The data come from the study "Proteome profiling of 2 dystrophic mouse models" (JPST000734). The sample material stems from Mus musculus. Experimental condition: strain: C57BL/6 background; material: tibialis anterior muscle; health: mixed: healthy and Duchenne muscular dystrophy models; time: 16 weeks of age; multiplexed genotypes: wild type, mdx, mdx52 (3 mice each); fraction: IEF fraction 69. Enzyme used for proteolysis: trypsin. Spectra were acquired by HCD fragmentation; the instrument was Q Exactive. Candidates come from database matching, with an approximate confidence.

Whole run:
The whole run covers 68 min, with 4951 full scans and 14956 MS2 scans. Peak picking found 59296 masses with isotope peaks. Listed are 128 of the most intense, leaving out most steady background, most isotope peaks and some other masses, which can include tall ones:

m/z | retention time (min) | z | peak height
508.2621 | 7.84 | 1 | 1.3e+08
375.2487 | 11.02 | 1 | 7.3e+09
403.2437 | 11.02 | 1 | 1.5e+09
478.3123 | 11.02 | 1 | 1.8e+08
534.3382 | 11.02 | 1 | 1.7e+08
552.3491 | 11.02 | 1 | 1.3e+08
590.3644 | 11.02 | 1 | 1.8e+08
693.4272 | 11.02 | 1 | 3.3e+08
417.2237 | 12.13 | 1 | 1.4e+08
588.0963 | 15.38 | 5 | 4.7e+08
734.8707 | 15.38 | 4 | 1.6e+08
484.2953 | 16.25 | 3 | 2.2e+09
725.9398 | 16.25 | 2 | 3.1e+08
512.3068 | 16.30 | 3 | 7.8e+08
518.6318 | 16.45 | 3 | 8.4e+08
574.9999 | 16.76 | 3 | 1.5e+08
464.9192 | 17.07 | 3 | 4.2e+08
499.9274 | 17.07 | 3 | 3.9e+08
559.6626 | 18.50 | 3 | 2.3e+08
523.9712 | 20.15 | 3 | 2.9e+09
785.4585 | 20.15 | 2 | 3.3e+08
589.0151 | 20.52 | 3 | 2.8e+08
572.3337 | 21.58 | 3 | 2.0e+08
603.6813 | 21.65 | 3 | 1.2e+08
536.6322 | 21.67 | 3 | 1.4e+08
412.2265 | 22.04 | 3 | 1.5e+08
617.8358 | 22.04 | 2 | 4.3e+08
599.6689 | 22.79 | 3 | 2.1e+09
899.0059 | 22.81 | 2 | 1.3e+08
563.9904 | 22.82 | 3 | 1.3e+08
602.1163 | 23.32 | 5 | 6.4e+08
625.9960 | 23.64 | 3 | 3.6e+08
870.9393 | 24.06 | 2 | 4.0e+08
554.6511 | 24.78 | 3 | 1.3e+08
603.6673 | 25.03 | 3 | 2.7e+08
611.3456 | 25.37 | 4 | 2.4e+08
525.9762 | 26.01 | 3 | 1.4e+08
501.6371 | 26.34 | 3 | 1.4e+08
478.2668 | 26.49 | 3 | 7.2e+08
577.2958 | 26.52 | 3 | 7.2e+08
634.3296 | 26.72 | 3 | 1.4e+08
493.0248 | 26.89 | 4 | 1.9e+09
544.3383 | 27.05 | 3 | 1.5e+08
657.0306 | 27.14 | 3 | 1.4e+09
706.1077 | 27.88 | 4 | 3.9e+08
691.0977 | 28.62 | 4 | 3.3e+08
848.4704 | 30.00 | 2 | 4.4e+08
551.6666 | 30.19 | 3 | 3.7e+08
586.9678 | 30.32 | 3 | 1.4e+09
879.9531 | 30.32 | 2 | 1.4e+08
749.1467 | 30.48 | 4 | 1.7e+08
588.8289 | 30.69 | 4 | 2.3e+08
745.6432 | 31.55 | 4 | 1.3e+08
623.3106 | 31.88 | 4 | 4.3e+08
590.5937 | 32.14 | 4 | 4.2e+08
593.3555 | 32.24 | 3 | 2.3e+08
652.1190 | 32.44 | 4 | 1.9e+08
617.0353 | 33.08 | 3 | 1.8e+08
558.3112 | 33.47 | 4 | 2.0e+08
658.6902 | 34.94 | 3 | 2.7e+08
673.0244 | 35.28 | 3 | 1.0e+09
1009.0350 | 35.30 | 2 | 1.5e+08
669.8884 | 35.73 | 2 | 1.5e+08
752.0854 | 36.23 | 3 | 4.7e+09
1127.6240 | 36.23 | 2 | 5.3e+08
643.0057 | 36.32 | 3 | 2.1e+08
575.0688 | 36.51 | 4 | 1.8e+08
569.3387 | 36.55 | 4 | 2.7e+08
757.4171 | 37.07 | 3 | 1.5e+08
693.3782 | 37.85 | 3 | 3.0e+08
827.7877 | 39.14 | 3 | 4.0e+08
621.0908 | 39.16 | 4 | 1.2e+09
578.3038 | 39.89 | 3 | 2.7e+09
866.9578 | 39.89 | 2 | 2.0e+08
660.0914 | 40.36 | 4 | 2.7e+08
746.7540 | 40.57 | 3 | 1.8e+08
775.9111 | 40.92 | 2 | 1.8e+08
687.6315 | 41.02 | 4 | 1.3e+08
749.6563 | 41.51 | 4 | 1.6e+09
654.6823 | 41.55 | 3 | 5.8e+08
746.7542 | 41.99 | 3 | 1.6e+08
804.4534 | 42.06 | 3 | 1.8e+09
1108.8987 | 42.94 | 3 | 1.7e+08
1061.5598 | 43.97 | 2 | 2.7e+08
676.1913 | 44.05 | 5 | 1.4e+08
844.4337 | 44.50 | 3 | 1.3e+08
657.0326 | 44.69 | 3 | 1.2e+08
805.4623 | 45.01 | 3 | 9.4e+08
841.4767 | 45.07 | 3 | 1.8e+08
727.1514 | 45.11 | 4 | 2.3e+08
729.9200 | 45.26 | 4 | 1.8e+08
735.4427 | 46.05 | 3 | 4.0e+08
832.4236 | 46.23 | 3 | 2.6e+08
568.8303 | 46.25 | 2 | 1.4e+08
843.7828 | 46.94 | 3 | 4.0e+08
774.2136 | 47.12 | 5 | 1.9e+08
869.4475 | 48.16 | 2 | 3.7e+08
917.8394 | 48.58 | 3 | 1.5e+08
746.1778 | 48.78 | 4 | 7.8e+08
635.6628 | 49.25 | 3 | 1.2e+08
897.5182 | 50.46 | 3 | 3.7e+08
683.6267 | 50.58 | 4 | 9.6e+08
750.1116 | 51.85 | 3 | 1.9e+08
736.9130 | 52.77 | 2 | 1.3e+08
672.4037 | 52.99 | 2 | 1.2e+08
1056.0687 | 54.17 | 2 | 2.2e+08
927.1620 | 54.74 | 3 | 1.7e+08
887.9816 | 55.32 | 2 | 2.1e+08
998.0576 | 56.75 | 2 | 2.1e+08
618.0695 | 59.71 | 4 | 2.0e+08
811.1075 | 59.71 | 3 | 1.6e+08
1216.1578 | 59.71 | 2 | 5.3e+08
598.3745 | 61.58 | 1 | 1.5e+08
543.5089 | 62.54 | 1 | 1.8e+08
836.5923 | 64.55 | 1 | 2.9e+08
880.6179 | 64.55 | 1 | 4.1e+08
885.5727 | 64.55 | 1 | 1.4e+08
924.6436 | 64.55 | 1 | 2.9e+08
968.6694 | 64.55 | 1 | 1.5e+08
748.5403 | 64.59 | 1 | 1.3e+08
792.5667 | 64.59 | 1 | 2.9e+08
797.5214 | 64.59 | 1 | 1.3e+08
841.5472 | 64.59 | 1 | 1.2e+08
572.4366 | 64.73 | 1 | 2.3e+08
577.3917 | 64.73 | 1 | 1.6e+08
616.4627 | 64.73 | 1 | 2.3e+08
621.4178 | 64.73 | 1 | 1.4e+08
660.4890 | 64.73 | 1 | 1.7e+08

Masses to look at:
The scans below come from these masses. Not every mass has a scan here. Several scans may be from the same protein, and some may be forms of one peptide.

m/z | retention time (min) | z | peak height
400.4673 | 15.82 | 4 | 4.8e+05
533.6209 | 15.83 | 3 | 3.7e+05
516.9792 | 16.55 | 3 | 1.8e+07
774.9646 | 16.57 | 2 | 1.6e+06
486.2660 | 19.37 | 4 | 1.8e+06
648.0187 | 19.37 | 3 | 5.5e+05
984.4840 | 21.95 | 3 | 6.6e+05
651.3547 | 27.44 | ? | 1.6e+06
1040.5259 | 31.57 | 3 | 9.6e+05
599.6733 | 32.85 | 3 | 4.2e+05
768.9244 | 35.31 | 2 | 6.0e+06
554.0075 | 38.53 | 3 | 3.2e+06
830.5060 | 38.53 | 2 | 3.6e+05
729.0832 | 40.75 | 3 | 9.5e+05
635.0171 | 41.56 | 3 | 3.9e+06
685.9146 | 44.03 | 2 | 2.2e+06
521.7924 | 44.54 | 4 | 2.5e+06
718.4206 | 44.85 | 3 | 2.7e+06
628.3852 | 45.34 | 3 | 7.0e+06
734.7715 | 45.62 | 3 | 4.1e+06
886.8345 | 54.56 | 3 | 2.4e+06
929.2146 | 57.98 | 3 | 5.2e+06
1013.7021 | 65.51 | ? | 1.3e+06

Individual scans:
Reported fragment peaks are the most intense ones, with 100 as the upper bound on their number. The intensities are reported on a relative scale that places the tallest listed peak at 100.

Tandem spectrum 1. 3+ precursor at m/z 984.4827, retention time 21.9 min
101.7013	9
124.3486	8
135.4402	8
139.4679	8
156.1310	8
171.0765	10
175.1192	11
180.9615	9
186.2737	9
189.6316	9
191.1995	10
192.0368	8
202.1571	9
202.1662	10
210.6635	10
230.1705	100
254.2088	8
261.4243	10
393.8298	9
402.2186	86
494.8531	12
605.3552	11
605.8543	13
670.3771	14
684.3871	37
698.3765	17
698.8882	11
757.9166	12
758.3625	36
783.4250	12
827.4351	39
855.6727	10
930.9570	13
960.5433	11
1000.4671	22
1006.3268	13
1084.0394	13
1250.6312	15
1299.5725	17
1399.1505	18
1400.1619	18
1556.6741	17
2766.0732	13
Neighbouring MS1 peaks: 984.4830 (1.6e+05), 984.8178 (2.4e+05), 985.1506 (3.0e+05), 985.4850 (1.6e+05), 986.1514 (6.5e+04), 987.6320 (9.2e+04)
Assigned peaks:
| m/z | ion |
|---|---|
| 230.1705 | whole tag |
| 402.2186 | b2 |
| 758.3625 | y7 |
| 1000.4671 | y10 |
| 1299.5725 | y13 |
| 698.3765 | b6 |
| 1556.6741 | y16 |
| 670.3771 | a6 |
| 605.8543 | b9 2+ isotope |
| 783.4250 | b13 2+ |
| 175.1192 | y1 |
| 605.3552 | b9 2+ |
Match: (+229.16)-GDAGPAGPK(+229.16)GEP(+15.99)GSP(+15.99)GENGAP(+15.99)GQMGPR
Match probability: 20%
Runners-up: (+229.16)-GDAGPAGPK(+229.16)GEP(+15.99)GSP(+15.99)GENGAPGQM(+15.99)GPR, probability 15%
These differ only in where the modification sits.
Protein: Collagen alpha-1(I) chain (Col1a1, P11087), if the peptide is right

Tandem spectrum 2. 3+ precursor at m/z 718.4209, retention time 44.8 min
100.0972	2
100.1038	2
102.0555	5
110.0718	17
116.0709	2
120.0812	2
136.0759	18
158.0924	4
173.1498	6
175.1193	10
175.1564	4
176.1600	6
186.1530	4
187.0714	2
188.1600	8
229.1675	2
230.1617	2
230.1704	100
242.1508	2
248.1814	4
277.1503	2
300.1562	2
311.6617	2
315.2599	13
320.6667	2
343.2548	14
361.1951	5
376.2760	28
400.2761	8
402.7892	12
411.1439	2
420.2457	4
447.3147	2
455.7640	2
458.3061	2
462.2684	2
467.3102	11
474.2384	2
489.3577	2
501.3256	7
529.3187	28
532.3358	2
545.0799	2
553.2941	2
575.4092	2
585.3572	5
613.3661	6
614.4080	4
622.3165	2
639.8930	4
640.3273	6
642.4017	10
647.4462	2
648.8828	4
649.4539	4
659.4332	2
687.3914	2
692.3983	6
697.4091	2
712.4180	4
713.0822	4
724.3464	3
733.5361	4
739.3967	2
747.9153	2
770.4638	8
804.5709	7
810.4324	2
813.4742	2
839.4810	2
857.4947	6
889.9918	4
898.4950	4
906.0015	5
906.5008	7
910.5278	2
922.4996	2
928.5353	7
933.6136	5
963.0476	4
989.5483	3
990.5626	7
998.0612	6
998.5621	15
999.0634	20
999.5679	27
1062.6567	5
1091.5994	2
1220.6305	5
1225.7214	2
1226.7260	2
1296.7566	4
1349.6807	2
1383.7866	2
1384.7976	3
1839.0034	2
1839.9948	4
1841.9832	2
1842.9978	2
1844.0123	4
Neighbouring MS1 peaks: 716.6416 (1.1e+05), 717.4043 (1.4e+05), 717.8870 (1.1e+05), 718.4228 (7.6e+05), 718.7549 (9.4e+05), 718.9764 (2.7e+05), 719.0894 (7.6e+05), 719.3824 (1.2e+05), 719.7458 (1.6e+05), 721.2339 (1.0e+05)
Assigned peaks:
| m/z | ion |
|---|---|
| 230.1704 | whole tag |
| 529.3187 | b3 |
| 376.2760 | y1 |
| 136.0759 | imm(Y) |
| 343.2548 | b1 |
| 315.2599 | a1 |
| 402.7892 | y3 2+ |
| 467.3102 | y4 2+ |
| 642.4017 | b4 |
| 400.2761 | b2 |
| 770.4638 | b5 |
| 928.5353 | b7 |
| 906.5008 | y12 2+ isotope |
| 501.3256 | a3 |
| 804.5709 | y3 |
| 613.3661 | y6 2+ |
| 857.4947 | b6 |
| 692.3983 | y8 2+ |
| 102.0555 | imm(E) |
| 906.0015 | y12 2+ |
| 1062.6567 | y5 |
| 1220.6305 | b9 |
| 933.6136 | y4 |
| 1296.7566 | y7 |
| 712.4180 | precursor-H2O 3+ |
| 733.5361 | y2 |
| 648.8828 | y7 2+ |
| 614.4080 | a4 |
| 910.5278 | b7-H2O |
| 300.1562 | GEL internal |
| 1349.6807 | b10 |
| 839.4810 | b6-H2O |
| 1226.7260 | y6 isotope |
| 1383.7866 | y8 |
| 687.3914 | EEAK(+229.16) internal |
| 458.3061 | y4-H2O 2+ |
| 1091.5994 | b8 |
| 747.9153 | y9-NH3 2+ |
| 1225.7214 | y6 |
Match: (+229.16)-LGELQSAYEEAK(+229.16)K(+229.16)
Match probability: 99%
Protein: Myosin XVIIIb (Myo18b, E9PV66)

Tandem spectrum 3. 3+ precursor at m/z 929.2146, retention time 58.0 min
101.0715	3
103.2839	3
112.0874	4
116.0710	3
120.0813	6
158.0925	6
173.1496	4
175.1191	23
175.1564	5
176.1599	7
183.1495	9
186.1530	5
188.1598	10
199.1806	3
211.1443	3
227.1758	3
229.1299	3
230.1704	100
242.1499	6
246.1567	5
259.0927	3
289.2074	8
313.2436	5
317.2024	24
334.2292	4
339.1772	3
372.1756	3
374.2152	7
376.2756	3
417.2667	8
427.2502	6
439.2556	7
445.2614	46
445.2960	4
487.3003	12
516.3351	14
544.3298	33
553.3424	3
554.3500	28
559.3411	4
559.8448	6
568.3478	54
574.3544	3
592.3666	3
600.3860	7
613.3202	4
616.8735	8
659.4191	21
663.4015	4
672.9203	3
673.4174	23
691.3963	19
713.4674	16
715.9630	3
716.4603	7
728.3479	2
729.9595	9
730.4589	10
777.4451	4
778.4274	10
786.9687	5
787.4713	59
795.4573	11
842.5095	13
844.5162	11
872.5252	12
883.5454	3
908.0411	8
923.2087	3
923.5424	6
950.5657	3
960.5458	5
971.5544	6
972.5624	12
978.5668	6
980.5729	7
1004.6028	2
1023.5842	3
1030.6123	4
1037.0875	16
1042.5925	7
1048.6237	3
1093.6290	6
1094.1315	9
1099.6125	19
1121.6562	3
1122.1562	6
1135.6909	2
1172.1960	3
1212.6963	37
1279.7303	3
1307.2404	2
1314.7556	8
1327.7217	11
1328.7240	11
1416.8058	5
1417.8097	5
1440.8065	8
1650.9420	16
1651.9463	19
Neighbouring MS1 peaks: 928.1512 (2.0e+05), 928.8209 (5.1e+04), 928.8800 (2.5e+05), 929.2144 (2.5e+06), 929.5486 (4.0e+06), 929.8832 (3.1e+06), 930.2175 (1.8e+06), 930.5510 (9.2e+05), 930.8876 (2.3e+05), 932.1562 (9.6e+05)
Assigned peaks:
| m/z | ion |
|---|---|
| 230.1704 | whole tag |
| 787.4713 | b10 2+ |
| 568.3478 | b6 2+ |
| 445.2614 | b2 |
| 1212.6963 | y11 |
| 544.3298 | b3 |
| 317.2024 | b1 |
| 673.4174 | b8 2+ |
| 175.1191 | y1 |
| 1099.6125 | y10 |
| 691.3963 | b4 |
| 1651.9463 | y15 isotope |
| 1037.0875 | b15 2+ |
| 1650.9420 | y15 |
| 713.4674 | y6 |
| 516.3351 | a3 |
| 842.5095 | y7 |
| 972.5624 | b14 2+ |
| 487.3003 | y4 |
| 872.5252 | b12 2+ |
| 1328.7240 | y12 isotope |
| 1327.7217 | y12 |
| 730.4589 | b9 2+ isotope |
| 778.4274 | b5 |
| 1094.1315 | b16 2+ isotope |
| 729.9595 | b9 2+ |
| 183.1495 | PI-CO internal |
| 1440.8065 | y13 |
| 417.2667 | a2 |
| 289.2074 | a1 |
| 616.8735 | b7 2+ |
| 908.0411 | b13 2+ |
| 439.2556 | PILD internal |
| 600.3860 | y5 |
| 374.2152 | y3 |
| 1042.5925 | y9 |
| 158.0925 | y1-NH3 |
| 923.5424 | precursor-NH3 3+ |
| 971.5544 | y8 |
| 427.2502 | b2-H2O |
| 559.8448 | b6-H2O 2+ isotope |
| 1122.1562 | y18 2+ isotope |
| 242.1499 | LQ internal |
| 120.0813 | imm(F) |
| 1093.6290 | b16 2+ |
| 246.1567 | y2 |
| 559.3411 | b6-H2O 2+ |
| 445.2960 | SK(+229.16) internal |
| 663.4015 | a4 |
| 777.4451 | y14 2+ |
| 112.0874 | imm(R-NH3) |
| 229.1299 | y2-NH3 |
| 199.1806 | IL-CO internal |
| 101.0715 | imm(Q) |
| 259.0927 | EE internal |
| 211.1443 | PI internal |
| 592.3666 | FSK(+229.16) internal |
| 923.2087 | precursor-H2O 3+ |
| 372.1756 | EEL internal |
| 574.3544 | FSK(+229.16)-H2O internal |
| 1121.6562 | y18 2+ |
| 227.1758 | IL internal |
| 1004.6028 | y16 2+ |
| 1135.6909 | b6 |
Match: (+229.16)-SQVFSK(+229.16)PILDLGAEELILQAR
Match probability: 99%
Protein: Armadillo repeat-containing protein 6 (Armc6, Q8BNU0)

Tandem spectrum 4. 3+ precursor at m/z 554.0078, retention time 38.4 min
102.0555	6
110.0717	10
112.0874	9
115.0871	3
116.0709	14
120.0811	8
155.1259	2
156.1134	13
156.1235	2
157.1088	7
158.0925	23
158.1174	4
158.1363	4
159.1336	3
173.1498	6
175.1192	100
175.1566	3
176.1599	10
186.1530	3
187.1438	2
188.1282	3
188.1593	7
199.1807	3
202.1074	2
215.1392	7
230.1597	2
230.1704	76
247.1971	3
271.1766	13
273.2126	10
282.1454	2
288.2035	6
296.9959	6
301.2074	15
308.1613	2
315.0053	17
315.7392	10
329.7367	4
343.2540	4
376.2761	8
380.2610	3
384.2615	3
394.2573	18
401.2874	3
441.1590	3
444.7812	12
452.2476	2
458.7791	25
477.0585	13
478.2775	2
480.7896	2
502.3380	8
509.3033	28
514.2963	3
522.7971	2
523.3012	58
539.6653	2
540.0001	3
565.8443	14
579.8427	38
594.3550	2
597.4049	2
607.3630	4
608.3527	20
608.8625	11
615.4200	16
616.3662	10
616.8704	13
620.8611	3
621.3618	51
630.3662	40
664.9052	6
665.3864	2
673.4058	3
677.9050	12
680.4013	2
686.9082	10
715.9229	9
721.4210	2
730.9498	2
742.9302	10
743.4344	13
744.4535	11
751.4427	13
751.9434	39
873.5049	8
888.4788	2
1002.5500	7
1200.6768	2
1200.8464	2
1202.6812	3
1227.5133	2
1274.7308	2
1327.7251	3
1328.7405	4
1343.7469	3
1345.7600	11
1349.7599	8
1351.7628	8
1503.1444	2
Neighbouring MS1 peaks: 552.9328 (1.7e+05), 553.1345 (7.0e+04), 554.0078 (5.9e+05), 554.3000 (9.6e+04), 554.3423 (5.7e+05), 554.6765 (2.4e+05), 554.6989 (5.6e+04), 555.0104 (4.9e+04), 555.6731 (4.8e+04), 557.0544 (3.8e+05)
Assigned peaks:
| m/z | ion |
|---|---|
| 175.1192 | y1 |
| 230.1704 | whole tag |
| 523.3012 | b5 2+ |
| 621.3618 | b7-H2O 2+ |
| 630.3662 | b7 2+ |
| 579.8427 | b6 2+ |
| 458.7791 | b4 2+ |
| 158.0925 | y1-NH3 |
| 394.2573 | b3 2+ |
| 615.4200 | y5 |
| 301.2074 | b1 |
| 271.1766 | y2-NH3 |
| 677.9050 | b8-H2O 2+ |
| 686.9082 | b8 2+ |
| 273.2126 | a1 |
| 112.0874 | imm(R-NH3) |
| 502.3380 | y4 |
| 873.5049 | y7 |
| 215.1392 | LT internal |
| 1002.5500 | y8 |
| 157.1088 | y1-H2O |
| 102.0555 | imm(E) |
| 288.2035 | y2 |
| 329.7367 | b2 2+ |
| 401.2874 | y3 |
| 514.2963 | b5-H2O 2+ |
| 384.2615 | y3-NH3 |
| 187.1438 | LT-CO internal |
| 597.4049 | y5-H2O |
| 680.4013 | y9 2+ |
Match: (+229.16)-AK(+229.16)EEELTLLR
Match probability: 99%
Protein: Myosin XVIIIb (Myo18b, E9PV66)

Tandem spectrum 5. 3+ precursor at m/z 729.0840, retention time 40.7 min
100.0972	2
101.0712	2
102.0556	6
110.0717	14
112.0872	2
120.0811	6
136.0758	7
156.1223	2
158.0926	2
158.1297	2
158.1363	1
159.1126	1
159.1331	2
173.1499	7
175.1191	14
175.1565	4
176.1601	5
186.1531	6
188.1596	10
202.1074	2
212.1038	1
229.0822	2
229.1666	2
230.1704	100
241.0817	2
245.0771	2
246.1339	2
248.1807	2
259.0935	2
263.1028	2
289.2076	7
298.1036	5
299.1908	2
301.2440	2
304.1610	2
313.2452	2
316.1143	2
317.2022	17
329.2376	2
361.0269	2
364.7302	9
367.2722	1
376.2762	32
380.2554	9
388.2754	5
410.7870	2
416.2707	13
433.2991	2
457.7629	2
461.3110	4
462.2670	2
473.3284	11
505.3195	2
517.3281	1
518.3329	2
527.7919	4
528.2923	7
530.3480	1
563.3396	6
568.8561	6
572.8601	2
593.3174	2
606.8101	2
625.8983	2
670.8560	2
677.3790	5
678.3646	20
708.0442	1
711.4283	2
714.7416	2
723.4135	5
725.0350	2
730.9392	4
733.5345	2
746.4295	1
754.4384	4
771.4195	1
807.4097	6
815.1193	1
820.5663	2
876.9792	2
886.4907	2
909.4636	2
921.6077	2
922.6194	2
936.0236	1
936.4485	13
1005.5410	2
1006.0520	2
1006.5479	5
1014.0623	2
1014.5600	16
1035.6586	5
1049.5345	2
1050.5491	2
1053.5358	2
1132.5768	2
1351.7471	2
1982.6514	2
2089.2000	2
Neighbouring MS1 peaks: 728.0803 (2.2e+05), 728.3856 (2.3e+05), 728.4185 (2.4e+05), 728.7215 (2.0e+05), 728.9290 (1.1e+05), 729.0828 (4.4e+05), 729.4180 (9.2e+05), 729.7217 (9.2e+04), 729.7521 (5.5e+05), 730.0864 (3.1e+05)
Assigned peaks:
| m/z | ion |
|---|---|
| 230.1704 | whole tag |
| 376.2762 | y1 |
| 678.3646 | b4 |
| 317.2022 | b1 |
| 936.4485 | b6 |
| 416.2707 | b2 |
| 289.2076 | a1 |
| 120.0811 | imm(F) |
| 102.0556 | imm(E) |
| 563.3396 | b3 |
| 807.4097 | b5 |
| 568.8561 | y6 2+ |
| 723.4135 | precursor-NH3 3+ |
| 388.2754 | a2 |
| 1035.6586 | y5 |
| 461.3110 | y4 2+ |
| 754.4384 | y9 2+ |
| 410.7870 | y3 2+ |
| 518.3329 | y5 2+ |
| 733.5345 | y2 |
| 820.5663 | y3 |
| 876.9792 | y11-NH3 2+ |
| 1049.5345 | b7 |
| 1132.5768 | b8-H2O |
| 921.6077 | y4 |
| 367.2722 | y2 2+ |
Match: (+229.16)-SVFDEELTNTSK(+229.16)K(+229.16)
Match probability: 99%
Protein: Probable ATP-dependent RNA helicase DDX27 (Ddx27, Q921N6)

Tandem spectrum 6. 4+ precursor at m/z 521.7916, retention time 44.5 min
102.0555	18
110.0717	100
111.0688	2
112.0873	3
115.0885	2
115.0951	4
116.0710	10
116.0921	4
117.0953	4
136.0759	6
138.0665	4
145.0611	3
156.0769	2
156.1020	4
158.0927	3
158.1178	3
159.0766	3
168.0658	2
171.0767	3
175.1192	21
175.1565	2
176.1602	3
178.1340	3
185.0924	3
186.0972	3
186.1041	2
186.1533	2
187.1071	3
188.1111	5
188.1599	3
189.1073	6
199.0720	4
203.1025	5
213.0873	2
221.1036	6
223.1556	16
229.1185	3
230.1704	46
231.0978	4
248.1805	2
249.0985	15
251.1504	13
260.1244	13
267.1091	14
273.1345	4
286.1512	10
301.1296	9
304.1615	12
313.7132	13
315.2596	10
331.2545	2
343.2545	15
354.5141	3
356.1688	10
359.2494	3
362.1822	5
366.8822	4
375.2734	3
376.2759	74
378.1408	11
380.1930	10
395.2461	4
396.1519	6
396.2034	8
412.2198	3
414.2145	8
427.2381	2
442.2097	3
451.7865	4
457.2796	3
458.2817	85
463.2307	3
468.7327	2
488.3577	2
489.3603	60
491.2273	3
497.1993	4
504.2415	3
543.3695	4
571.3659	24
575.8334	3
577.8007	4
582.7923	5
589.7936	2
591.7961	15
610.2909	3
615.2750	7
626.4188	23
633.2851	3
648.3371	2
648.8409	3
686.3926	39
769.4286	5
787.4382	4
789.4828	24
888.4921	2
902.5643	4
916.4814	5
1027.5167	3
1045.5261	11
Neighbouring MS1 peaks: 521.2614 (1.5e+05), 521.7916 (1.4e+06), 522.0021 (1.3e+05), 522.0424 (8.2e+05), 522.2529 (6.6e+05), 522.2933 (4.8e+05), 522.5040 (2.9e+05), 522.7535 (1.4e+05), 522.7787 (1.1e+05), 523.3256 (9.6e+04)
Assigned peaks:
| m/z | ion |
|---|---|
| 110.0717 | imm(H) |
| 458.2817 | b2 |
| 376.2759 | y1 |
| 489.3603 | y2 |
| 230.1704 | whole tag |
| 686.3926 | b4 |
| 571.3659 | b3 |
| 789.4828 | y4 |
| 626.4188 | y3 |
| 102.0555 | imm(E) |
| 223.1556 | HI-CO internal |
| 343.2545 | b1 |
| 591.7961 | b8 2+ |
| 249.0985 | EH-H2O internal |
| 267.1091 | EH internal |
| 313.7132 | y3 2+ |
| 251.1504 | HI internal |
| 1045.5261 | b7 |
| 378.1408 | EEH-H2O internal |
| 315.2596 | a1 |
| 380.1930 | EHI internal |
| 301.1296 | YH internal |
| 414.2145 | HIY internal |
| 136.0759 | imm(Y) |
| 396.1519 | EEH internal |
| 769.4286 | b5-H2O |
| 203.1025 | TE-CO internal |
| 362.1822 | EHI-H2O internal |
| 916.4814 | b6 |
| 582.7923 | b8-H2O 2+ |
| 273.1345 | YH-CO internal |
| 902.5643 | y5 |
| 787.4382 | b5 |
| 231.0978 | TE internal |
| 497.1993 | TEEH internal |
| 395.2461 | y4 2+ |
| 543.3695 | a3 |
| 451.7865 | y5 2+ |
| 648.8409 | b9 2+ isotope |
| 575.8334 | y7-H2O 2+ |
| 359.2494 | y1-NH3 |
| 1027.5167 | b7-H2O |
| 229.1185 | DL internal |
| 648.3371 | b9 2+ |
| 213.0873 | TE-H2O internal |
| 888.4921 | a6 |
Match: (+229.16)-IDLDTEEHIYHLK(+229.16)
Match probability: 99%
Protein: Oxysterol-binding protein-related protein 6 (Osbpl6, Q8BXR9) (or a close relative)

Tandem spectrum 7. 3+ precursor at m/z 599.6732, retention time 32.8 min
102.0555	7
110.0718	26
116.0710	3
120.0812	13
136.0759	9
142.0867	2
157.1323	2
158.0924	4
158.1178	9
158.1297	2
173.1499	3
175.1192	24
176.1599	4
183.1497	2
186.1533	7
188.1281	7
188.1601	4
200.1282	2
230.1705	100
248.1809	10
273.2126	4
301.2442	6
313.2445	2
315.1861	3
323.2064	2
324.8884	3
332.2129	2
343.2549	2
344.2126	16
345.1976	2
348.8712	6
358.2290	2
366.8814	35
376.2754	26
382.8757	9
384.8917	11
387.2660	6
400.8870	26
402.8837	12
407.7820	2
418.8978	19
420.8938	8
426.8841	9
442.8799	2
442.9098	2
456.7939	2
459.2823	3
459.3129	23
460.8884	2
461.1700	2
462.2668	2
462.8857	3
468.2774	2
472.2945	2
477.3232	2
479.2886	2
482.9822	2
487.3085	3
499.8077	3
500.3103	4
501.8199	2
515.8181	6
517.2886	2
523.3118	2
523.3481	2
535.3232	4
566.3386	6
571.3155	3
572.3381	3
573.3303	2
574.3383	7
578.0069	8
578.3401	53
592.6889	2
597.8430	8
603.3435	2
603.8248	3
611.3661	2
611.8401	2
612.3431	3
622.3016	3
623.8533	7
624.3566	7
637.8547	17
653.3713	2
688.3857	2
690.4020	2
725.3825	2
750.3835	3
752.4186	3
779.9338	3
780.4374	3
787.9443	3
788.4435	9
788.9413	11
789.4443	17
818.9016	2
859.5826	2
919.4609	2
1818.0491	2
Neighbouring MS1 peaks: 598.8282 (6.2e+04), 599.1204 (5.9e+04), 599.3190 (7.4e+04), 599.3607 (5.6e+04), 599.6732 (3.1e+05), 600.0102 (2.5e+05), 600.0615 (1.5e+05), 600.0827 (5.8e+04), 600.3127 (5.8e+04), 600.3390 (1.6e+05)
Assigned peaks: nothing assigned
Match: unidentified

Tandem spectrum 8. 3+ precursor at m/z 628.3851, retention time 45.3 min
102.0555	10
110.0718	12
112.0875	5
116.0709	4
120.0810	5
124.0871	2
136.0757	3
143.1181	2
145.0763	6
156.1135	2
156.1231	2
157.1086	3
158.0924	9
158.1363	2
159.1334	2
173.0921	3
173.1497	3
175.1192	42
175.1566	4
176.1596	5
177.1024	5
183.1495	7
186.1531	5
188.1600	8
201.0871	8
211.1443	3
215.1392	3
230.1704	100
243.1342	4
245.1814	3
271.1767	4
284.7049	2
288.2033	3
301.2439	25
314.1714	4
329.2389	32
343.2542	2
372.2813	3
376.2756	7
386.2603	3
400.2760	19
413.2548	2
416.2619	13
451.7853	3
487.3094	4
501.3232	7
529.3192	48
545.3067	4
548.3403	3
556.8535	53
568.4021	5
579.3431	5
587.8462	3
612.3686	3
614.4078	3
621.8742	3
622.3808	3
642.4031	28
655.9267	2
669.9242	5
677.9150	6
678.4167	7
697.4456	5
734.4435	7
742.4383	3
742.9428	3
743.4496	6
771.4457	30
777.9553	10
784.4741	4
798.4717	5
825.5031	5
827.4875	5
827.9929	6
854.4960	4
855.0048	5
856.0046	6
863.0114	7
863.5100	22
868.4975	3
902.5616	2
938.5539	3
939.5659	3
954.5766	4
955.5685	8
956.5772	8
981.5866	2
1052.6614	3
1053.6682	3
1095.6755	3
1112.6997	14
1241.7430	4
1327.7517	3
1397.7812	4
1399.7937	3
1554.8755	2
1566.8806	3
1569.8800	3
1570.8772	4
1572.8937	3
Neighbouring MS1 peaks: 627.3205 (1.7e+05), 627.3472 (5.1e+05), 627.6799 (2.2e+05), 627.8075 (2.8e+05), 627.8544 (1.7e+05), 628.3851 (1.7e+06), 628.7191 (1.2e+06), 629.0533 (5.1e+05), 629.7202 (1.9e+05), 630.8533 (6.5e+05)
Assigned peaks:
| m/z | ion |
|---|---|
| 230.1704 | whole tag |
| 556.8535 | y7 2+ |
| 529.3192 | b3 |
| 175.1192 | y1 |
| 329.2389 | b1 |
| 771.4457 | b5 |
| 642.4031 | b4 |
| 301.2439 | a1 |
| 400.2760 | b2 |
| 1112.6997 | y7 |
| 416.2619 | y3 |
| 102.0555 | imm(E) |
| 777.9553 | y11 2+ |
| 158.0924 | y1-NH3 |
| 201.0871 | AE internal |
| 678.4167 | y9 2+ isotope |
| 183.1495 | PL-CO internal |
| 501.3232 | a3 |
| 734.4435 | b9 2+ |
| 743.4496 | a5 |
| 677.9150 | y9 2+ |
| 798.4717 | b10 2+ |
| 669.9242 | b8 2+ |
| 697.4456 | EPLK(+229.16) internal |
| 112.0875 | imm(R-NH3) |
| 568.4021 | PLK(+229.16) internal |
| 825.5031 | PLK(+229.16)EQ internal |
| 243.1342 | EL internal |
| 545.3067 | y4 |
| 487.3094 | K(+229.16)E internal |
| 314.1714 | AEL internal |
| 271.1767 | y2-NH3 |
| 1241.7430 | y8 |
| 288.2033 | y2 |
| 548.3403 | y7-NH3 2+ |
| 614.4078 | a4 |
| 742.9428 | y10 2+ isotope |
| 622.3808 | precursor-H2O 3+ |
| 742.4383 | y10 2+ |
| 1095.6755 | y7-NH3 |
| 211.1443 | PL internal |
| 451.7853 | y5 2+ |
| 173.0921 | AE-CO internal |
| 372.2813 | a2 |
| 612.3686 | y8-H2O 2+ |
| 868.4975 | b6 |
| 157.1086 | y1-H2O |
| 215.1392 | EL-CO internal |
| 902.5616 | y5 |
| 981.5866 | b7 |
Match: (+229.16)-VAELEPLK(+229.16)EQLR
Match probability: 99%
Protein: Calcium-binding and coiled-coil domain-containing protein 1 (Calcoco1, Q8CGU1)

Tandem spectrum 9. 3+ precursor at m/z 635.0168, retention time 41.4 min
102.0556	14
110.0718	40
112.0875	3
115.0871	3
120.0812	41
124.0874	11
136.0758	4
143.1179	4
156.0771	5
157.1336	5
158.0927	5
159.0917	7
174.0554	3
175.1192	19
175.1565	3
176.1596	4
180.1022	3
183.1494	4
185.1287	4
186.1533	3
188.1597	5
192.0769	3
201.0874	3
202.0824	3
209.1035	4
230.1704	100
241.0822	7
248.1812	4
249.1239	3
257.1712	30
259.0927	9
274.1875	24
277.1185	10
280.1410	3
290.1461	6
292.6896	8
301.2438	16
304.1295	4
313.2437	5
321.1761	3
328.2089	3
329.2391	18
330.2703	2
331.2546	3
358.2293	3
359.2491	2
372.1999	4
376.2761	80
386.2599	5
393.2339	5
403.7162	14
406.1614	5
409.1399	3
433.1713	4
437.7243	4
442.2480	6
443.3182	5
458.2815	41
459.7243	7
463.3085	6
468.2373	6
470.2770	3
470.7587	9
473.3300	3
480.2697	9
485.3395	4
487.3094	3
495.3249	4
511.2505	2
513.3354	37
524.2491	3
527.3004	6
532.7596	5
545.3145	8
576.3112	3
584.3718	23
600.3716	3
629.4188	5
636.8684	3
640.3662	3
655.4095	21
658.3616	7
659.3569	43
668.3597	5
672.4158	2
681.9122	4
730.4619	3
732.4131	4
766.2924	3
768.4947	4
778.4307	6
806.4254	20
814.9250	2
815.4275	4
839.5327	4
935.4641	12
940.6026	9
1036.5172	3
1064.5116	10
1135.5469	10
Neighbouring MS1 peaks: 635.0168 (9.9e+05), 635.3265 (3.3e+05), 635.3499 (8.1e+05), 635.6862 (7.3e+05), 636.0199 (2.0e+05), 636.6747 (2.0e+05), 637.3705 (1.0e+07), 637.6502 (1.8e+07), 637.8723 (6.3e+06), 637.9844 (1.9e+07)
Assigned peaks:
| m/z | ion |
|---|---|
| 230.1704 | whole tag |
| 376.2761 | y1 |
| 659.3569 | b3 |
| 458.2815 | b1 |
| 120.0812 | imm(F) |
| 110.0718 | imm(H) |
| 513.3354 | y2 |
| 257.1712 | y2 2+ |
| 584.3718 | y3 |
| 655.4095 | y4 |
| 806.4254 | b4 |
| 403.7162 | b4 2+ |
| 102.0556 | imm(E) |
| 935.4641 | b5 |
| 1135.5469 | b7 |
| 277.1185 | FE internal |
| 1064.5116 | b6 |
| 259.0927 | EE internal |
| 545.3145 | b2 |
| 292.6896 | y3 2+ |
| 459.7243 | b5-NH3 2+ |
| 241.0822 | EE-H2O internal |
| 527.3004 | b2-H2O |
| 778.4307 | a4 |
| 468.2373 | b5 2+ |
| 157.1336 | AL-CO internal |
| 532.7596 | b6 2+ |
| 406.1614 | FEE internal |
| 209.1035 | AH internal |
| 185.1287 | AL internal |
| 495.3249 | y2-H2O |
| 839.5327 | y6 |
| 768.4947 | y5 |
| 201.0874 | EA internal |
| 524.2491 | b6-NH3 2+ |
| 249.1239 | FE-CO internal |
| 202.0824 | SN internal |
| 280.1410 | AAH internal |
| 1036.5172 | a6 |
| 328.2089 | y4 2+ |
| 321.1761 | b3-H2O 2+ |
| 359.2491 | y1-NH3 |
Match: (+229.16)-K(+100.02)SNFEEALAAHK(+229.16)
Match probability: 90%
Protein: Protein disulfide-isomerase (P4hb, P09103)

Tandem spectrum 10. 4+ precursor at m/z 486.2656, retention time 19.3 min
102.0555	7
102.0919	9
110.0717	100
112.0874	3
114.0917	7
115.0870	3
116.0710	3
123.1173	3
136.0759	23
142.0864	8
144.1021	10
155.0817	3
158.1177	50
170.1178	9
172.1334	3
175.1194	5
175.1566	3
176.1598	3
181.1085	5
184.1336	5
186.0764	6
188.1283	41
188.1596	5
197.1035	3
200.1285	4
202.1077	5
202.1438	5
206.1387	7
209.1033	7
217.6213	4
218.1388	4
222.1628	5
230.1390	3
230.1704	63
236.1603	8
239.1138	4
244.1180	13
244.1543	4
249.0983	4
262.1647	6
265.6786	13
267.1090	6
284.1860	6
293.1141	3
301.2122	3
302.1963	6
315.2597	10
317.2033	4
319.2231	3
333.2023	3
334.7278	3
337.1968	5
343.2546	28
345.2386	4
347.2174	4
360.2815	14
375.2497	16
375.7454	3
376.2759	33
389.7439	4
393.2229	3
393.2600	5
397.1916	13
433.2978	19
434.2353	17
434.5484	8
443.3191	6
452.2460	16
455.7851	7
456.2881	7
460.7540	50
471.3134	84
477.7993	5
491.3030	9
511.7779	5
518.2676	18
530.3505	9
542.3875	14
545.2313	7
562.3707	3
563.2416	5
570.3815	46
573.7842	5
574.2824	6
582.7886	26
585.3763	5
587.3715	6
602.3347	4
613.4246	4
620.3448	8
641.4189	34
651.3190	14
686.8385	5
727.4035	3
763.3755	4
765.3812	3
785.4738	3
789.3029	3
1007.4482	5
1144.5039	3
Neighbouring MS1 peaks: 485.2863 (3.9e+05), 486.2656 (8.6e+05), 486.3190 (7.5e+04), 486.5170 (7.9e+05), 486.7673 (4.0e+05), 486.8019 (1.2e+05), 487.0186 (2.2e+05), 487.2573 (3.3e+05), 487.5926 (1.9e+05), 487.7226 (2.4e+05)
Assigned peaks:
| m/z | ion |
|---|---|
| 110.0717 | imm(H) |
| 471.3134 | b2 |
| 230.1704 | whole tag |
| 460.7540 | y6 2+ |
| 570.3815 | b3 |
| 641.4189 | b4 |
| 376.2759 | y1 |
| 343.2546 | b1 |
| 582.7886 | y8 2+ |
| 518.2676 | y7 2+ |
| 542.3875 | a3 |
| 651.3190 | y9 2+ |
| 315.2597 | a1 |
| 491.3030 | y2 |
| 620.3448 | y3 |
| 434.5484 | y9 3+ |
| 102.0555 | imm(E) |
| 209.1033 | AH internal |
| 574.2824 | y8-H2O 2+ isotope |
| 267.1090 | HE internal |
| 443.3191 | a2 |
| 686.8385 | y10 2+ |
| 573.7842 | y8-H2O 2+ |
| 511.7779 | b7 2+ |
| 181.1085 | AH-CO internal |
| 389.7439 | b5 2+ |
| 249.0983 | HE-H2O internal |
| 602.3347 | y3-H2O |
| 239.1138 | HE-CO internal |
| 613.4246 | a4 |
| 112.0874 | imm(R-NH3) |
Match: (+229.16)-IQVAHEDSGREDK(+229.16)
Match probability: 99%
Protein: Cullin-7 (Cul7, Q8VE73)

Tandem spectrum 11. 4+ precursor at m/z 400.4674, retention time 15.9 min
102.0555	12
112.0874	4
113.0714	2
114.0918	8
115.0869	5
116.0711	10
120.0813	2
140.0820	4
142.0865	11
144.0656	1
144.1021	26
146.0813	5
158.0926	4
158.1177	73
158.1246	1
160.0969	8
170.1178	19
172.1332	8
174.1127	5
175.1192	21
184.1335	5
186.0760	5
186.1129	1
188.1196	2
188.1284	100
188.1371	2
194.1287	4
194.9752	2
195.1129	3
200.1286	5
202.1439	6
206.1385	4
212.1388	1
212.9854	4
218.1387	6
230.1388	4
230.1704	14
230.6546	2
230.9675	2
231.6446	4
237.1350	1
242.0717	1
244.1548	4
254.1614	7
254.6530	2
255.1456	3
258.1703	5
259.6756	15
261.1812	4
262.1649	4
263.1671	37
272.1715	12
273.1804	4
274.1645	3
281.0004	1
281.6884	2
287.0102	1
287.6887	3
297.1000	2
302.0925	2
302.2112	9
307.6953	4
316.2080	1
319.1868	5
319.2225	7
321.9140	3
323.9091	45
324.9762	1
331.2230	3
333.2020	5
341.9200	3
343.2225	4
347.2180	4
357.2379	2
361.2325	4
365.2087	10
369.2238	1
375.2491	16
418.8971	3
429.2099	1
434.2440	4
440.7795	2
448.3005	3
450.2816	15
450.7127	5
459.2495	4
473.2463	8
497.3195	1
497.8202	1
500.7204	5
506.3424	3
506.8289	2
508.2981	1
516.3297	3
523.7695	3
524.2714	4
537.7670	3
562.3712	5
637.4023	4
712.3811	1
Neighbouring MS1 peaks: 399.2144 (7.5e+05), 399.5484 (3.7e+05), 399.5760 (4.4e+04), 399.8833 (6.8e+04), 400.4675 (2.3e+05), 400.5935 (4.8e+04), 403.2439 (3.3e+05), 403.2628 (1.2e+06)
Assigned peaks:
| m/z | ion |
|---|---|
| 263.1671 | y4 2+ |
| 175.1192 | y1 |
| 230.1704 | whole tag |
| 102.0555 | imm(E) |
| 272.1715 | y2 |
| 365.2087 | b4 2+ |
| 473.2463 | b6 2+ |
| 254.1614 | y2-H2O |
| 112.0874 | imm(R-NH3) |
| 307.6953 | b3 2+ |
| 158.0926 | y1-NH3 |
| 255.1456 | y2-NH3 |
| 537.7670 | b7 2+ |
| 254.6530 | y4-NH3 2+ |
| 508.2981 | y4-NH3 |
| 712.3811 | b4-NH3 |
Match: (+229.16)-IRDDSEEPRPR
Match probability: 90%
Protein: Cullin-7 (Cul7, Q8VE73)

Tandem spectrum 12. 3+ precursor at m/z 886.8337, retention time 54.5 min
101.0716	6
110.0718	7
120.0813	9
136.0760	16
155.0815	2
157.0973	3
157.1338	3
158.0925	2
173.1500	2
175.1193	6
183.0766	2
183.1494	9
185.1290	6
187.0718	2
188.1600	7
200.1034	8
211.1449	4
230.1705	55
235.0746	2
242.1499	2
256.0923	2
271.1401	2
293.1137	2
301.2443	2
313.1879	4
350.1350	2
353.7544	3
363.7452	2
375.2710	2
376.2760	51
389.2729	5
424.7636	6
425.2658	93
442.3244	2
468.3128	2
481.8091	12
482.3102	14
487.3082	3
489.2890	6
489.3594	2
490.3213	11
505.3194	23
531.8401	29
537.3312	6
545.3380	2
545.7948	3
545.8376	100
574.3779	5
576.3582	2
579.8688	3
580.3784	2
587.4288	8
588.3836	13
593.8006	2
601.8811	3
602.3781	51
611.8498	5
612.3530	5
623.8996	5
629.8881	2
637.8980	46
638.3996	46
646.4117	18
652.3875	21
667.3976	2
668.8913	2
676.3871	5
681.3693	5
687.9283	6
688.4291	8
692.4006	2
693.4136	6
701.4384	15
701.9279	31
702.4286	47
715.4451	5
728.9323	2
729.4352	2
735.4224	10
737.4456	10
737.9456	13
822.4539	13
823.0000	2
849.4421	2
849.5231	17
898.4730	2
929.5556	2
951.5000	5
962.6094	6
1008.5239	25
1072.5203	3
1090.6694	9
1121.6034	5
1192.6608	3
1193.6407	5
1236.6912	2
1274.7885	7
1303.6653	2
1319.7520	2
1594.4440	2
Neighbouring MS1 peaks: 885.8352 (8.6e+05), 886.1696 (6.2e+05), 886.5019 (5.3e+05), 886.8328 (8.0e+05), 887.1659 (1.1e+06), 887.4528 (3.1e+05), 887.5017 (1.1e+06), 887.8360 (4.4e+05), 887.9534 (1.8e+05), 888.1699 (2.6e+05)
Assigned peaks:
| m/z | ion |
|---|---|
| 545.8376 | b5 2+ |
| 425.2658 | b3 2+ |
| 230.1705 | whole tag |
| 602.3781 | b6 2+ |
| 376.2760 | y1 |
| 702.4286 | b8 2+ isotope |
| 638.3996 | b7 2+ isotope |
| 637.8980 | b7 2+ |
| 701.9279 | b8 2+ |
| 1008.5239 | y7-CH4SO |
| 505.3194 | y2 |
| 652.3875 | y3 |
| 849.5231 | b3 |
| 482.3102 | b4 2+ isotope |
| 822.4539 | y5-CH4SO |
| 737.9456 | b9 2+ isotope |
| 481.8091 | b4 2+ |
| 735.4224 | y4-CH4SO |
| 737.4456 | b9 2+ |
| 1090.6694 | b5 |
| 120.0813 | imm(F) |
| 587.4288 | b1 |
| 200.1034 | AQ internal |
| 1274.7885 | b7 |
| 693.4136 | b8-NH3 2+ |
| 101.0716 | imm(Q) |
| 185.1290 | LA internal |
| 962.6094 | b4 |
| 1121.6034 | y8-CH4SO |
| 951.5000 | y6-CH4SO |
| 313.1879 | QLA internal |
| 487.3082 | y2-H2O |
| 1072.5203 | y7 |
| 157.1338 | LA-CO internal |
| 729.4352 | b9-NH3 2+ isotope |
| 271.1401 | AQA internal |
| 728.9323 | b9-NH3 2+ |
| 187.0718 | GE internal |
| 235.0746 | SM(+15.99) internal |
| 242.1499 | LQ internal |
Match: (+229.16)-K(+229.16)FDLQLAQALGESM(+15.99)FEK(+229.16)
Match probability: 99%
Protein: Myosin XVIIIb (Myo18b, E9PV66)

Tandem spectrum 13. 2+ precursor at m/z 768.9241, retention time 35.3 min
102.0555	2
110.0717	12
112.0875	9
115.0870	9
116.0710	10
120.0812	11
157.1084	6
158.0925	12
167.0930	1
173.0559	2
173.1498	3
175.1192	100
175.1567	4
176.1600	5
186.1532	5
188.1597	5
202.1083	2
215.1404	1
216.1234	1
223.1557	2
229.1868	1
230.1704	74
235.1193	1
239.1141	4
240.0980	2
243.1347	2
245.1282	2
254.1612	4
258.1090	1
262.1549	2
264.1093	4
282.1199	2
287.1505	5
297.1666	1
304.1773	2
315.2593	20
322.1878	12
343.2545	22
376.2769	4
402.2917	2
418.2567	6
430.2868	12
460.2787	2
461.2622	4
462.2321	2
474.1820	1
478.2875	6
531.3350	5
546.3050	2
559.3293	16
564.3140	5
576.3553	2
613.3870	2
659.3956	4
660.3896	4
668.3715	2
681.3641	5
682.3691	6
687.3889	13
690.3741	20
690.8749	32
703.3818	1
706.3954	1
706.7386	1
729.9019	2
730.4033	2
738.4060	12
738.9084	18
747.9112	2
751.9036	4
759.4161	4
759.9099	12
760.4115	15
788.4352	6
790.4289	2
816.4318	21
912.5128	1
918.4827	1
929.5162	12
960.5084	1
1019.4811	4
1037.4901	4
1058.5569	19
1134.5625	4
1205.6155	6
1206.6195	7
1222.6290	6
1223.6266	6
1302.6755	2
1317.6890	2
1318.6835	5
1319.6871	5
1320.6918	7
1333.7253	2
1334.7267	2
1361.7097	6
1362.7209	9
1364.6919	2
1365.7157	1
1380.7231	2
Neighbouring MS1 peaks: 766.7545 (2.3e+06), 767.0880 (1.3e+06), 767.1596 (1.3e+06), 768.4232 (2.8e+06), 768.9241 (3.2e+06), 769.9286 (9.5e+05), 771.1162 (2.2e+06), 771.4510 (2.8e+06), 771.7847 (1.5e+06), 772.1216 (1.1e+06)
Assigned peaks:
| m/z | ion |
|---|---|
| 175.1192 | y1 |
| 230.1704 | whole tag |
| 343.2545 | b1 |
| 816.4318 | b5 |
| 315.2593 | a1 |
| 1058.5569 | b7 |
| 559.3293 | b3 |
| 760.4115 | precursor-NH3 2+ isotope |
| 687.3889 | b4 |
| 430.2868 | b2 |
| 759.9099 | precursor-NH3 2+ |
| 158.0925 | y1-NH3 |
| 929.5162 | b6 |
| 120.0812 | imm(F) |
| 112.0875 | imm(R-NH3) |
| 1206.6195 | b8 isotope |
| 1205.6155 | b8 |
| 788.4352 | a5 |
| 157.1084 | y1-H2O |
| 478.2875 | y3 |
| 531.3350 | a3 |
| 681.3641 | b9 2+ |
| 461.2622 | y3-NH3 |
| 759.4161 | precursor-H2O 2+ |
| 659.3956 | a4 |
| 304.1773 | FR internal |
| 402.2917 | a2 |
| 243.1347 | EL internal |
| 546.3050 | LEFR internal |
| 102.0555 | imm(E) |
| 460.2787 | y3-H2O |
| 240.0980 | EQ-H2O internal |
| 258.1090 | EQ internal |
| 215.1404 | EL-CO internal |
| 474.1820 | SEQE internal |
Match: (+229.16)-LSEQELEFRR as its M+1 isotope
Match probability: 99%
Protein: MICOS complex subunit Mic60 (Immt, Q8CAQ8)

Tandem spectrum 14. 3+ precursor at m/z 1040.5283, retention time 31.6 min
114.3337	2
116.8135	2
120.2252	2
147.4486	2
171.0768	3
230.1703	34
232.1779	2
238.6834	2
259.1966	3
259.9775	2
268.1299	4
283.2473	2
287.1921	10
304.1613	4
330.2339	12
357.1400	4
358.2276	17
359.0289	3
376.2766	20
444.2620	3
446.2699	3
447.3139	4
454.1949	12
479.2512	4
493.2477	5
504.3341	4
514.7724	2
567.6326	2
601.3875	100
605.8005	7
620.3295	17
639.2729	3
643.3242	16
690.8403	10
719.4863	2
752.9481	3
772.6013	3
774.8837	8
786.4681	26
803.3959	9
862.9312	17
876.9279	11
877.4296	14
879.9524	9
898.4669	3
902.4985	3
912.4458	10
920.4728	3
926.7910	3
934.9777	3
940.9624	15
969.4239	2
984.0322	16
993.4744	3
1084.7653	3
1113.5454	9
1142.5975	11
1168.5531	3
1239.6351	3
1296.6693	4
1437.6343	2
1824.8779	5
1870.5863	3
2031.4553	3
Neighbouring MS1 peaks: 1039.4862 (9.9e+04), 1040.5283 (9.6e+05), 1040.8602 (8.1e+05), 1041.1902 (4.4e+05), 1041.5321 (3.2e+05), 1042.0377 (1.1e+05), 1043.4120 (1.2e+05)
Assigned peaks:
| m/z | ion |
|---|---|
| 601.3875 | y4 |
| 230.1703 | whole tag |
| 786.4681 | y6 |
| 376.2766 | y1 |
| 620.3295 | y11 2+ |
| 358.2276 | b2 |
| 643.3242 | b5 |
| 940.9624 | b19 2+ |
| 877.4296 | b17 2+ isotope |
| 330.2339 | a2 |
| 454.1949 | PP(+15.99)GAD internal |
| 876.9279 | b17 2+ |
| 1142.5975 | y10 |
| 690.8403 | b13 2+ |
| 912.4458 | b18 2+ |
| 287.1921 | b1 |
| 1113.5454 | b10 |
| 803.3959 | b16 2+ |
| 774.8837 | b15 2+ |
| 605.8005 | b11 2+ |
| 493.2477 | b8 2+ |
| 357.1400 | AP(+15.99)GD internal |
| 268.1299 | GPP(+15.99) internal |
| 1296.6693 | y12 |
| 447.3139 | y2 |
| 504.3341 | y3 |
| 259.1966 | a1 |
| 1239.6351 | y11 |
| 171.0768 | P(+15.99)G internal |
Match: (+229.16)-GAP(+15.99)GDRGEAGPP(+15.99)GPAGFAGPP(+15.99)GADGQPGAK(+229.16)
Match probability: 70%
Protein: Collagen alpha-1(I) chain (Col1a1, P11087), if the peptide is right

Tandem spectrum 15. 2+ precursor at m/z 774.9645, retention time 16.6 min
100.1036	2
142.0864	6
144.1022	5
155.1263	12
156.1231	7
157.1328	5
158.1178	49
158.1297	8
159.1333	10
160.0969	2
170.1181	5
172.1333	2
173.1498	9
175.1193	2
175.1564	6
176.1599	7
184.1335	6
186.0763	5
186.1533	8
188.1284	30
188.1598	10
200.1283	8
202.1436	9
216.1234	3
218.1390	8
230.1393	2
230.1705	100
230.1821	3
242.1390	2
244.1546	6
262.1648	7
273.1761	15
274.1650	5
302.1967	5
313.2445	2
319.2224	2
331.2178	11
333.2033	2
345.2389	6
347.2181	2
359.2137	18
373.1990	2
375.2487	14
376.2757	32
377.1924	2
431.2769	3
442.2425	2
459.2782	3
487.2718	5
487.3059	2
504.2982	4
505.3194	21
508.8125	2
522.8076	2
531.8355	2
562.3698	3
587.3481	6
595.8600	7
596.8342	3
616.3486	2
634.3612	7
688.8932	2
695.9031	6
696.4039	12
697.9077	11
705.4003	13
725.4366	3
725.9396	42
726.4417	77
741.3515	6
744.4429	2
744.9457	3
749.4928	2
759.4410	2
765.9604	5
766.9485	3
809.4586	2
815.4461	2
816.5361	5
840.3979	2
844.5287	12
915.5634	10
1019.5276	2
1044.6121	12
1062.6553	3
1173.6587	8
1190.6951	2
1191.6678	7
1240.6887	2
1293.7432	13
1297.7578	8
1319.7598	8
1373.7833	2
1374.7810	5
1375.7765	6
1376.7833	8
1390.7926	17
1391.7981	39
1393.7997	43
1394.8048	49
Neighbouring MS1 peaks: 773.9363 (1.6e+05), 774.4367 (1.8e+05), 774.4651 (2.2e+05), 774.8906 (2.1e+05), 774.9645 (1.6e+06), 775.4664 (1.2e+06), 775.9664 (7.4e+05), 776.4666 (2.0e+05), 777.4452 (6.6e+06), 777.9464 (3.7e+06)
Assigned peaks:
| m/z | ion |
|---|---|
| 230.1705 | whole tag |
| 376.2757 | y1 |
| 505.3194 | y2 |
| 359.2137 | b1 |
| 705.4003 | y4 |
| 844.5287 | b3 |
| 1044.6121 | b5 |
| 331.2178 | a1 |
| 915.5634 | b4 |
| 1173.6587 | b6 |
| 595.8600 | y6 2+ |
| 634.3612 | y3 |
| 587.3481 | y6-NH3 2+ |
| 765.9604 | precursor-H2O 2+ |
| 487.2718 | b2 |
| 816.5361 | a3 |
| 459.2782 | a2 |
| 1062.6553 | y5 |
| 531.8355 | y5 2+ |
| 487.3059 | y2-H2O |
| 616.3486 | y3-H2O |
| 522.8076 | b5 2+ |
Match: (+229.16)-EQK(+229.16)AEEK(+229.16)
Match probability: 99%
Protein: Monocarboxylate transporter 1 (Slc16a1, P53986)

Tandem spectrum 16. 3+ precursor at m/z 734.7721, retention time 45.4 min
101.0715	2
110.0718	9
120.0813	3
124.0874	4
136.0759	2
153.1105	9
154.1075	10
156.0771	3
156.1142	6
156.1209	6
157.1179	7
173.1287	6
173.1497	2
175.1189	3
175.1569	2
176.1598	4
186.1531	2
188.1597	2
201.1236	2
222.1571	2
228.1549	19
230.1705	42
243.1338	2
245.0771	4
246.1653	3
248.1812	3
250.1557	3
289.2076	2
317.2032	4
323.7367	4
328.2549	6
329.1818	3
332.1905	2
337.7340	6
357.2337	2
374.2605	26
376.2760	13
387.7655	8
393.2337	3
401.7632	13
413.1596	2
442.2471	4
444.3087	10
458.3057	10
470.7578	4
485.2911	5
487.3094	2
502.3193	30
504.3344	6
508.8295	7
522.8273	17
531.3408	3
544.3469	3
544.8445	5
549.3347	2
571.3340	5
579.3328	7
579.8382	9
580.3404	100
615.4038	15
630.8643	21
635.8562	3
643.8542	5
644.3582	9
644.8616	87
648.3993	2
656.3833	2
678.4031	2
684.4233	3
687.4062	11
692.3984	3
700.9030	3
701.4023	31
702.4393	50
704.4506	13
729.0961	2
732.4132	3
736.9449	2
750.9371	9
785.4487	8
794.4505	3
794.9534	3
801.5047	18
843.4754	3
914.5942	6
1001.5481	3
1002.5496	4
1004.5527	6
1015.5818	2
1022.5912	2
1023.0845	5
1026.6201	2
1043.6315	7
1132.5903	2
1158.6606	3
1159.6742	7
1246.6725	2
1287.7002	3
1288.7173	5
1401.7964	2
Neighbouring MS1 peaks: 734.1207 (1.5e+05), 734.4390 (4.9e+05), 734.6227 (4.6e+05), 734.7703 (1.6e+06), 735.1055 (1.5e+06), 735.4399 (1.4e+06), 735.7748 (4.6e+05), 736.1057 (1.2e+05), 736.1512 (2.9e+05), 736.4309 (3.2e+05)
Assigned peaks:
| m/z | ion |
|---|---|
| 580.3404 | y6 2+ |
| 644.8616 | y7 2+ |
| 230.1705 | whole tag |
| 522.8273 | y5 2+ |
| 376.2760 | y1 |
| 1043.6315 | b5 |
| 1159.6742 | y6 |
| 1288.7173 | y7 |
| 571.3340 | y6-H2O 2+ |
| 635.8562 | y7-H2O 2+ |
| 1158.6606 | b6 |
| 101.0715 | imm(Q) |
| 729.0961 | precursor-NH3 3+ |
| 487.3094 | y2 |
Match: (+229.16)-QQAK(+229.16)EDK(+229.16)EAE(-18.01)K(+229.16)
Match probability: 45%
Runners-up: (+229.16)-QQAK(+229.16)EDK(+229.16)E(-18.01)AEK(+229.16), probability 30%
These differ only in where the modification sits.
Protein: Uncharacterized protein C3orf38 homolog (Q3TTL0), if the peptide is right

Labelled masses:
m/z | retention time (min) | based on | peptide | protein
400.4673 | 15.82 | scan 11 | (+229.16)-IRDDSEEPRPR | Cul7
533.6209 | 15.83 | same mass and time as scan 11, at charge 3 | (+229.16)-IRDDSEEPRPR | Cul7
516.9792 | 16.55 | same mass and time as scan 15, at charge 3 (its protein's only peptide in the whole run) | (+229.16)-EQK(+229.16)AEEK(+229.16) | Slc16a1 (rests on one peptide)
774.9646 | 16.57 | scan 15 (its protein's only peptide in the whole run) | (+229.16)-EQK(+229.16)AEEK(+229.16) | Slc16a1 (rests on one peptide)
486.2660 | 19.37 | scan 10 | (+229.16)-IQVAHEDSGREDK(+229.16) | Cul7
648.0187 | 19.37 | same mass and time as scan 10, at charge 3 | (+229.16)-IQVAHEDSGREDK(+229.16) | Cul7
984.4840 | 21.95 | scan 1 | (+229.16)-GDAGPAGPK(+229.16)GEP(+15.99)GSP(+15.99)GENGAP(+15.99)GQMGPR (only a guess) | Col1a1, if the peptide is right
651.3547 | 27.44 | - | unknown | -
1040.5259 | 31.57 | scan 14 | (+229.16)-GAP(+15.99)GDRGEAGPP(+15.99)GPAGFAGPP(+15.99)GADGQPGAK(+229.16) (uncertain) | Col1a1, if the peptide is right
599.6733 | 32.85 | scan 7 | unknown | -
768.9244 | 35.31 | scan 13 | (+229.16)-LSEQELEFRR as its M+1 isotope | Immt
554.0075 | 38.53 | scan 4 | (+229.16)-AK(+229.16)EEELTLLR | Myo18b
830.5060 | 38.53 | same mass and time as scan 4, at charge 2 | (+229.16)-AK(+229.16)EEELTLLR | Myo18b
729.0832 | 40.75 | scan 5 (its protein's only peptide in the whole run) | (+229.16)-SVFDEELTNTSK(+229.16)K(+229.16) | Ddx27 (rests on one peptide)
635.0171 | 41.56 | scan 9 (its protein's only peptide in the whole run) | (+229.16)-K(+100.02)SNFEEALAAHK(+229.16) | P4hb (rests on one peptide)
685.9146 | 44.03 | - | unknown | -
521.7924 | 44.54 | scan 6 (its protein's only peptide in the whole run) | (+229.16)-IDLDTEEHIYHLK(+229.16) | Osbpl6 (or a close relative) (rests on one peptide)
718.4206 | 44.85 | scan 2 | (+229.16)-LGELQSAYEEAK(+229.16)K(+229.16) | Myo18b
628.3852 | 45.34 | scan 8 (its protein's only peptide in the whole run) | (+229.16)-VAELEPLK(+229.16)EQLR | Calcoco1 (rests on one peptide)
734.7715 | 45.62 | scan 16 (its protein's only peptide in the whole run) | (+229.16)-QQAK(+229.16)EDK(+229.16)EAE(-18.01)K(+229.16) (only a guess) | Uncharacterized protein C3orf38 homolog (Q3TTL0), if the peptide is right (rests on one peptide)
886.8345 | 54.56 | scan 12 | (+229.16)-K(+229.16)FDLQLAQALGESM(+15.99)FEK(+229.16) | Myo18b
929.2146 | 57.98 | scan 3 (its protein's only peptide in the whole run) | (+229.16)-SQVFSK(+229.16)PILDLGAEELILQAR | Armc6 (rests on one peptide)
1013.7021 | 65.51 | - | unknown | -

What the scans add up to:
- Scans 2, 4 and 12: 3 peptides of Myosin XVIIIb (Myo18b, E9PV66). These scans cover residues 1446-1455, 1597-1609 and 1648-1664 of its 2605 residues.
- Scans 10 and 11: 2 peptides of Cullin-7 (Cul7, Q8VE73). These scans cover residues 1319-1331 and 1518-1528 of its 1689 residues.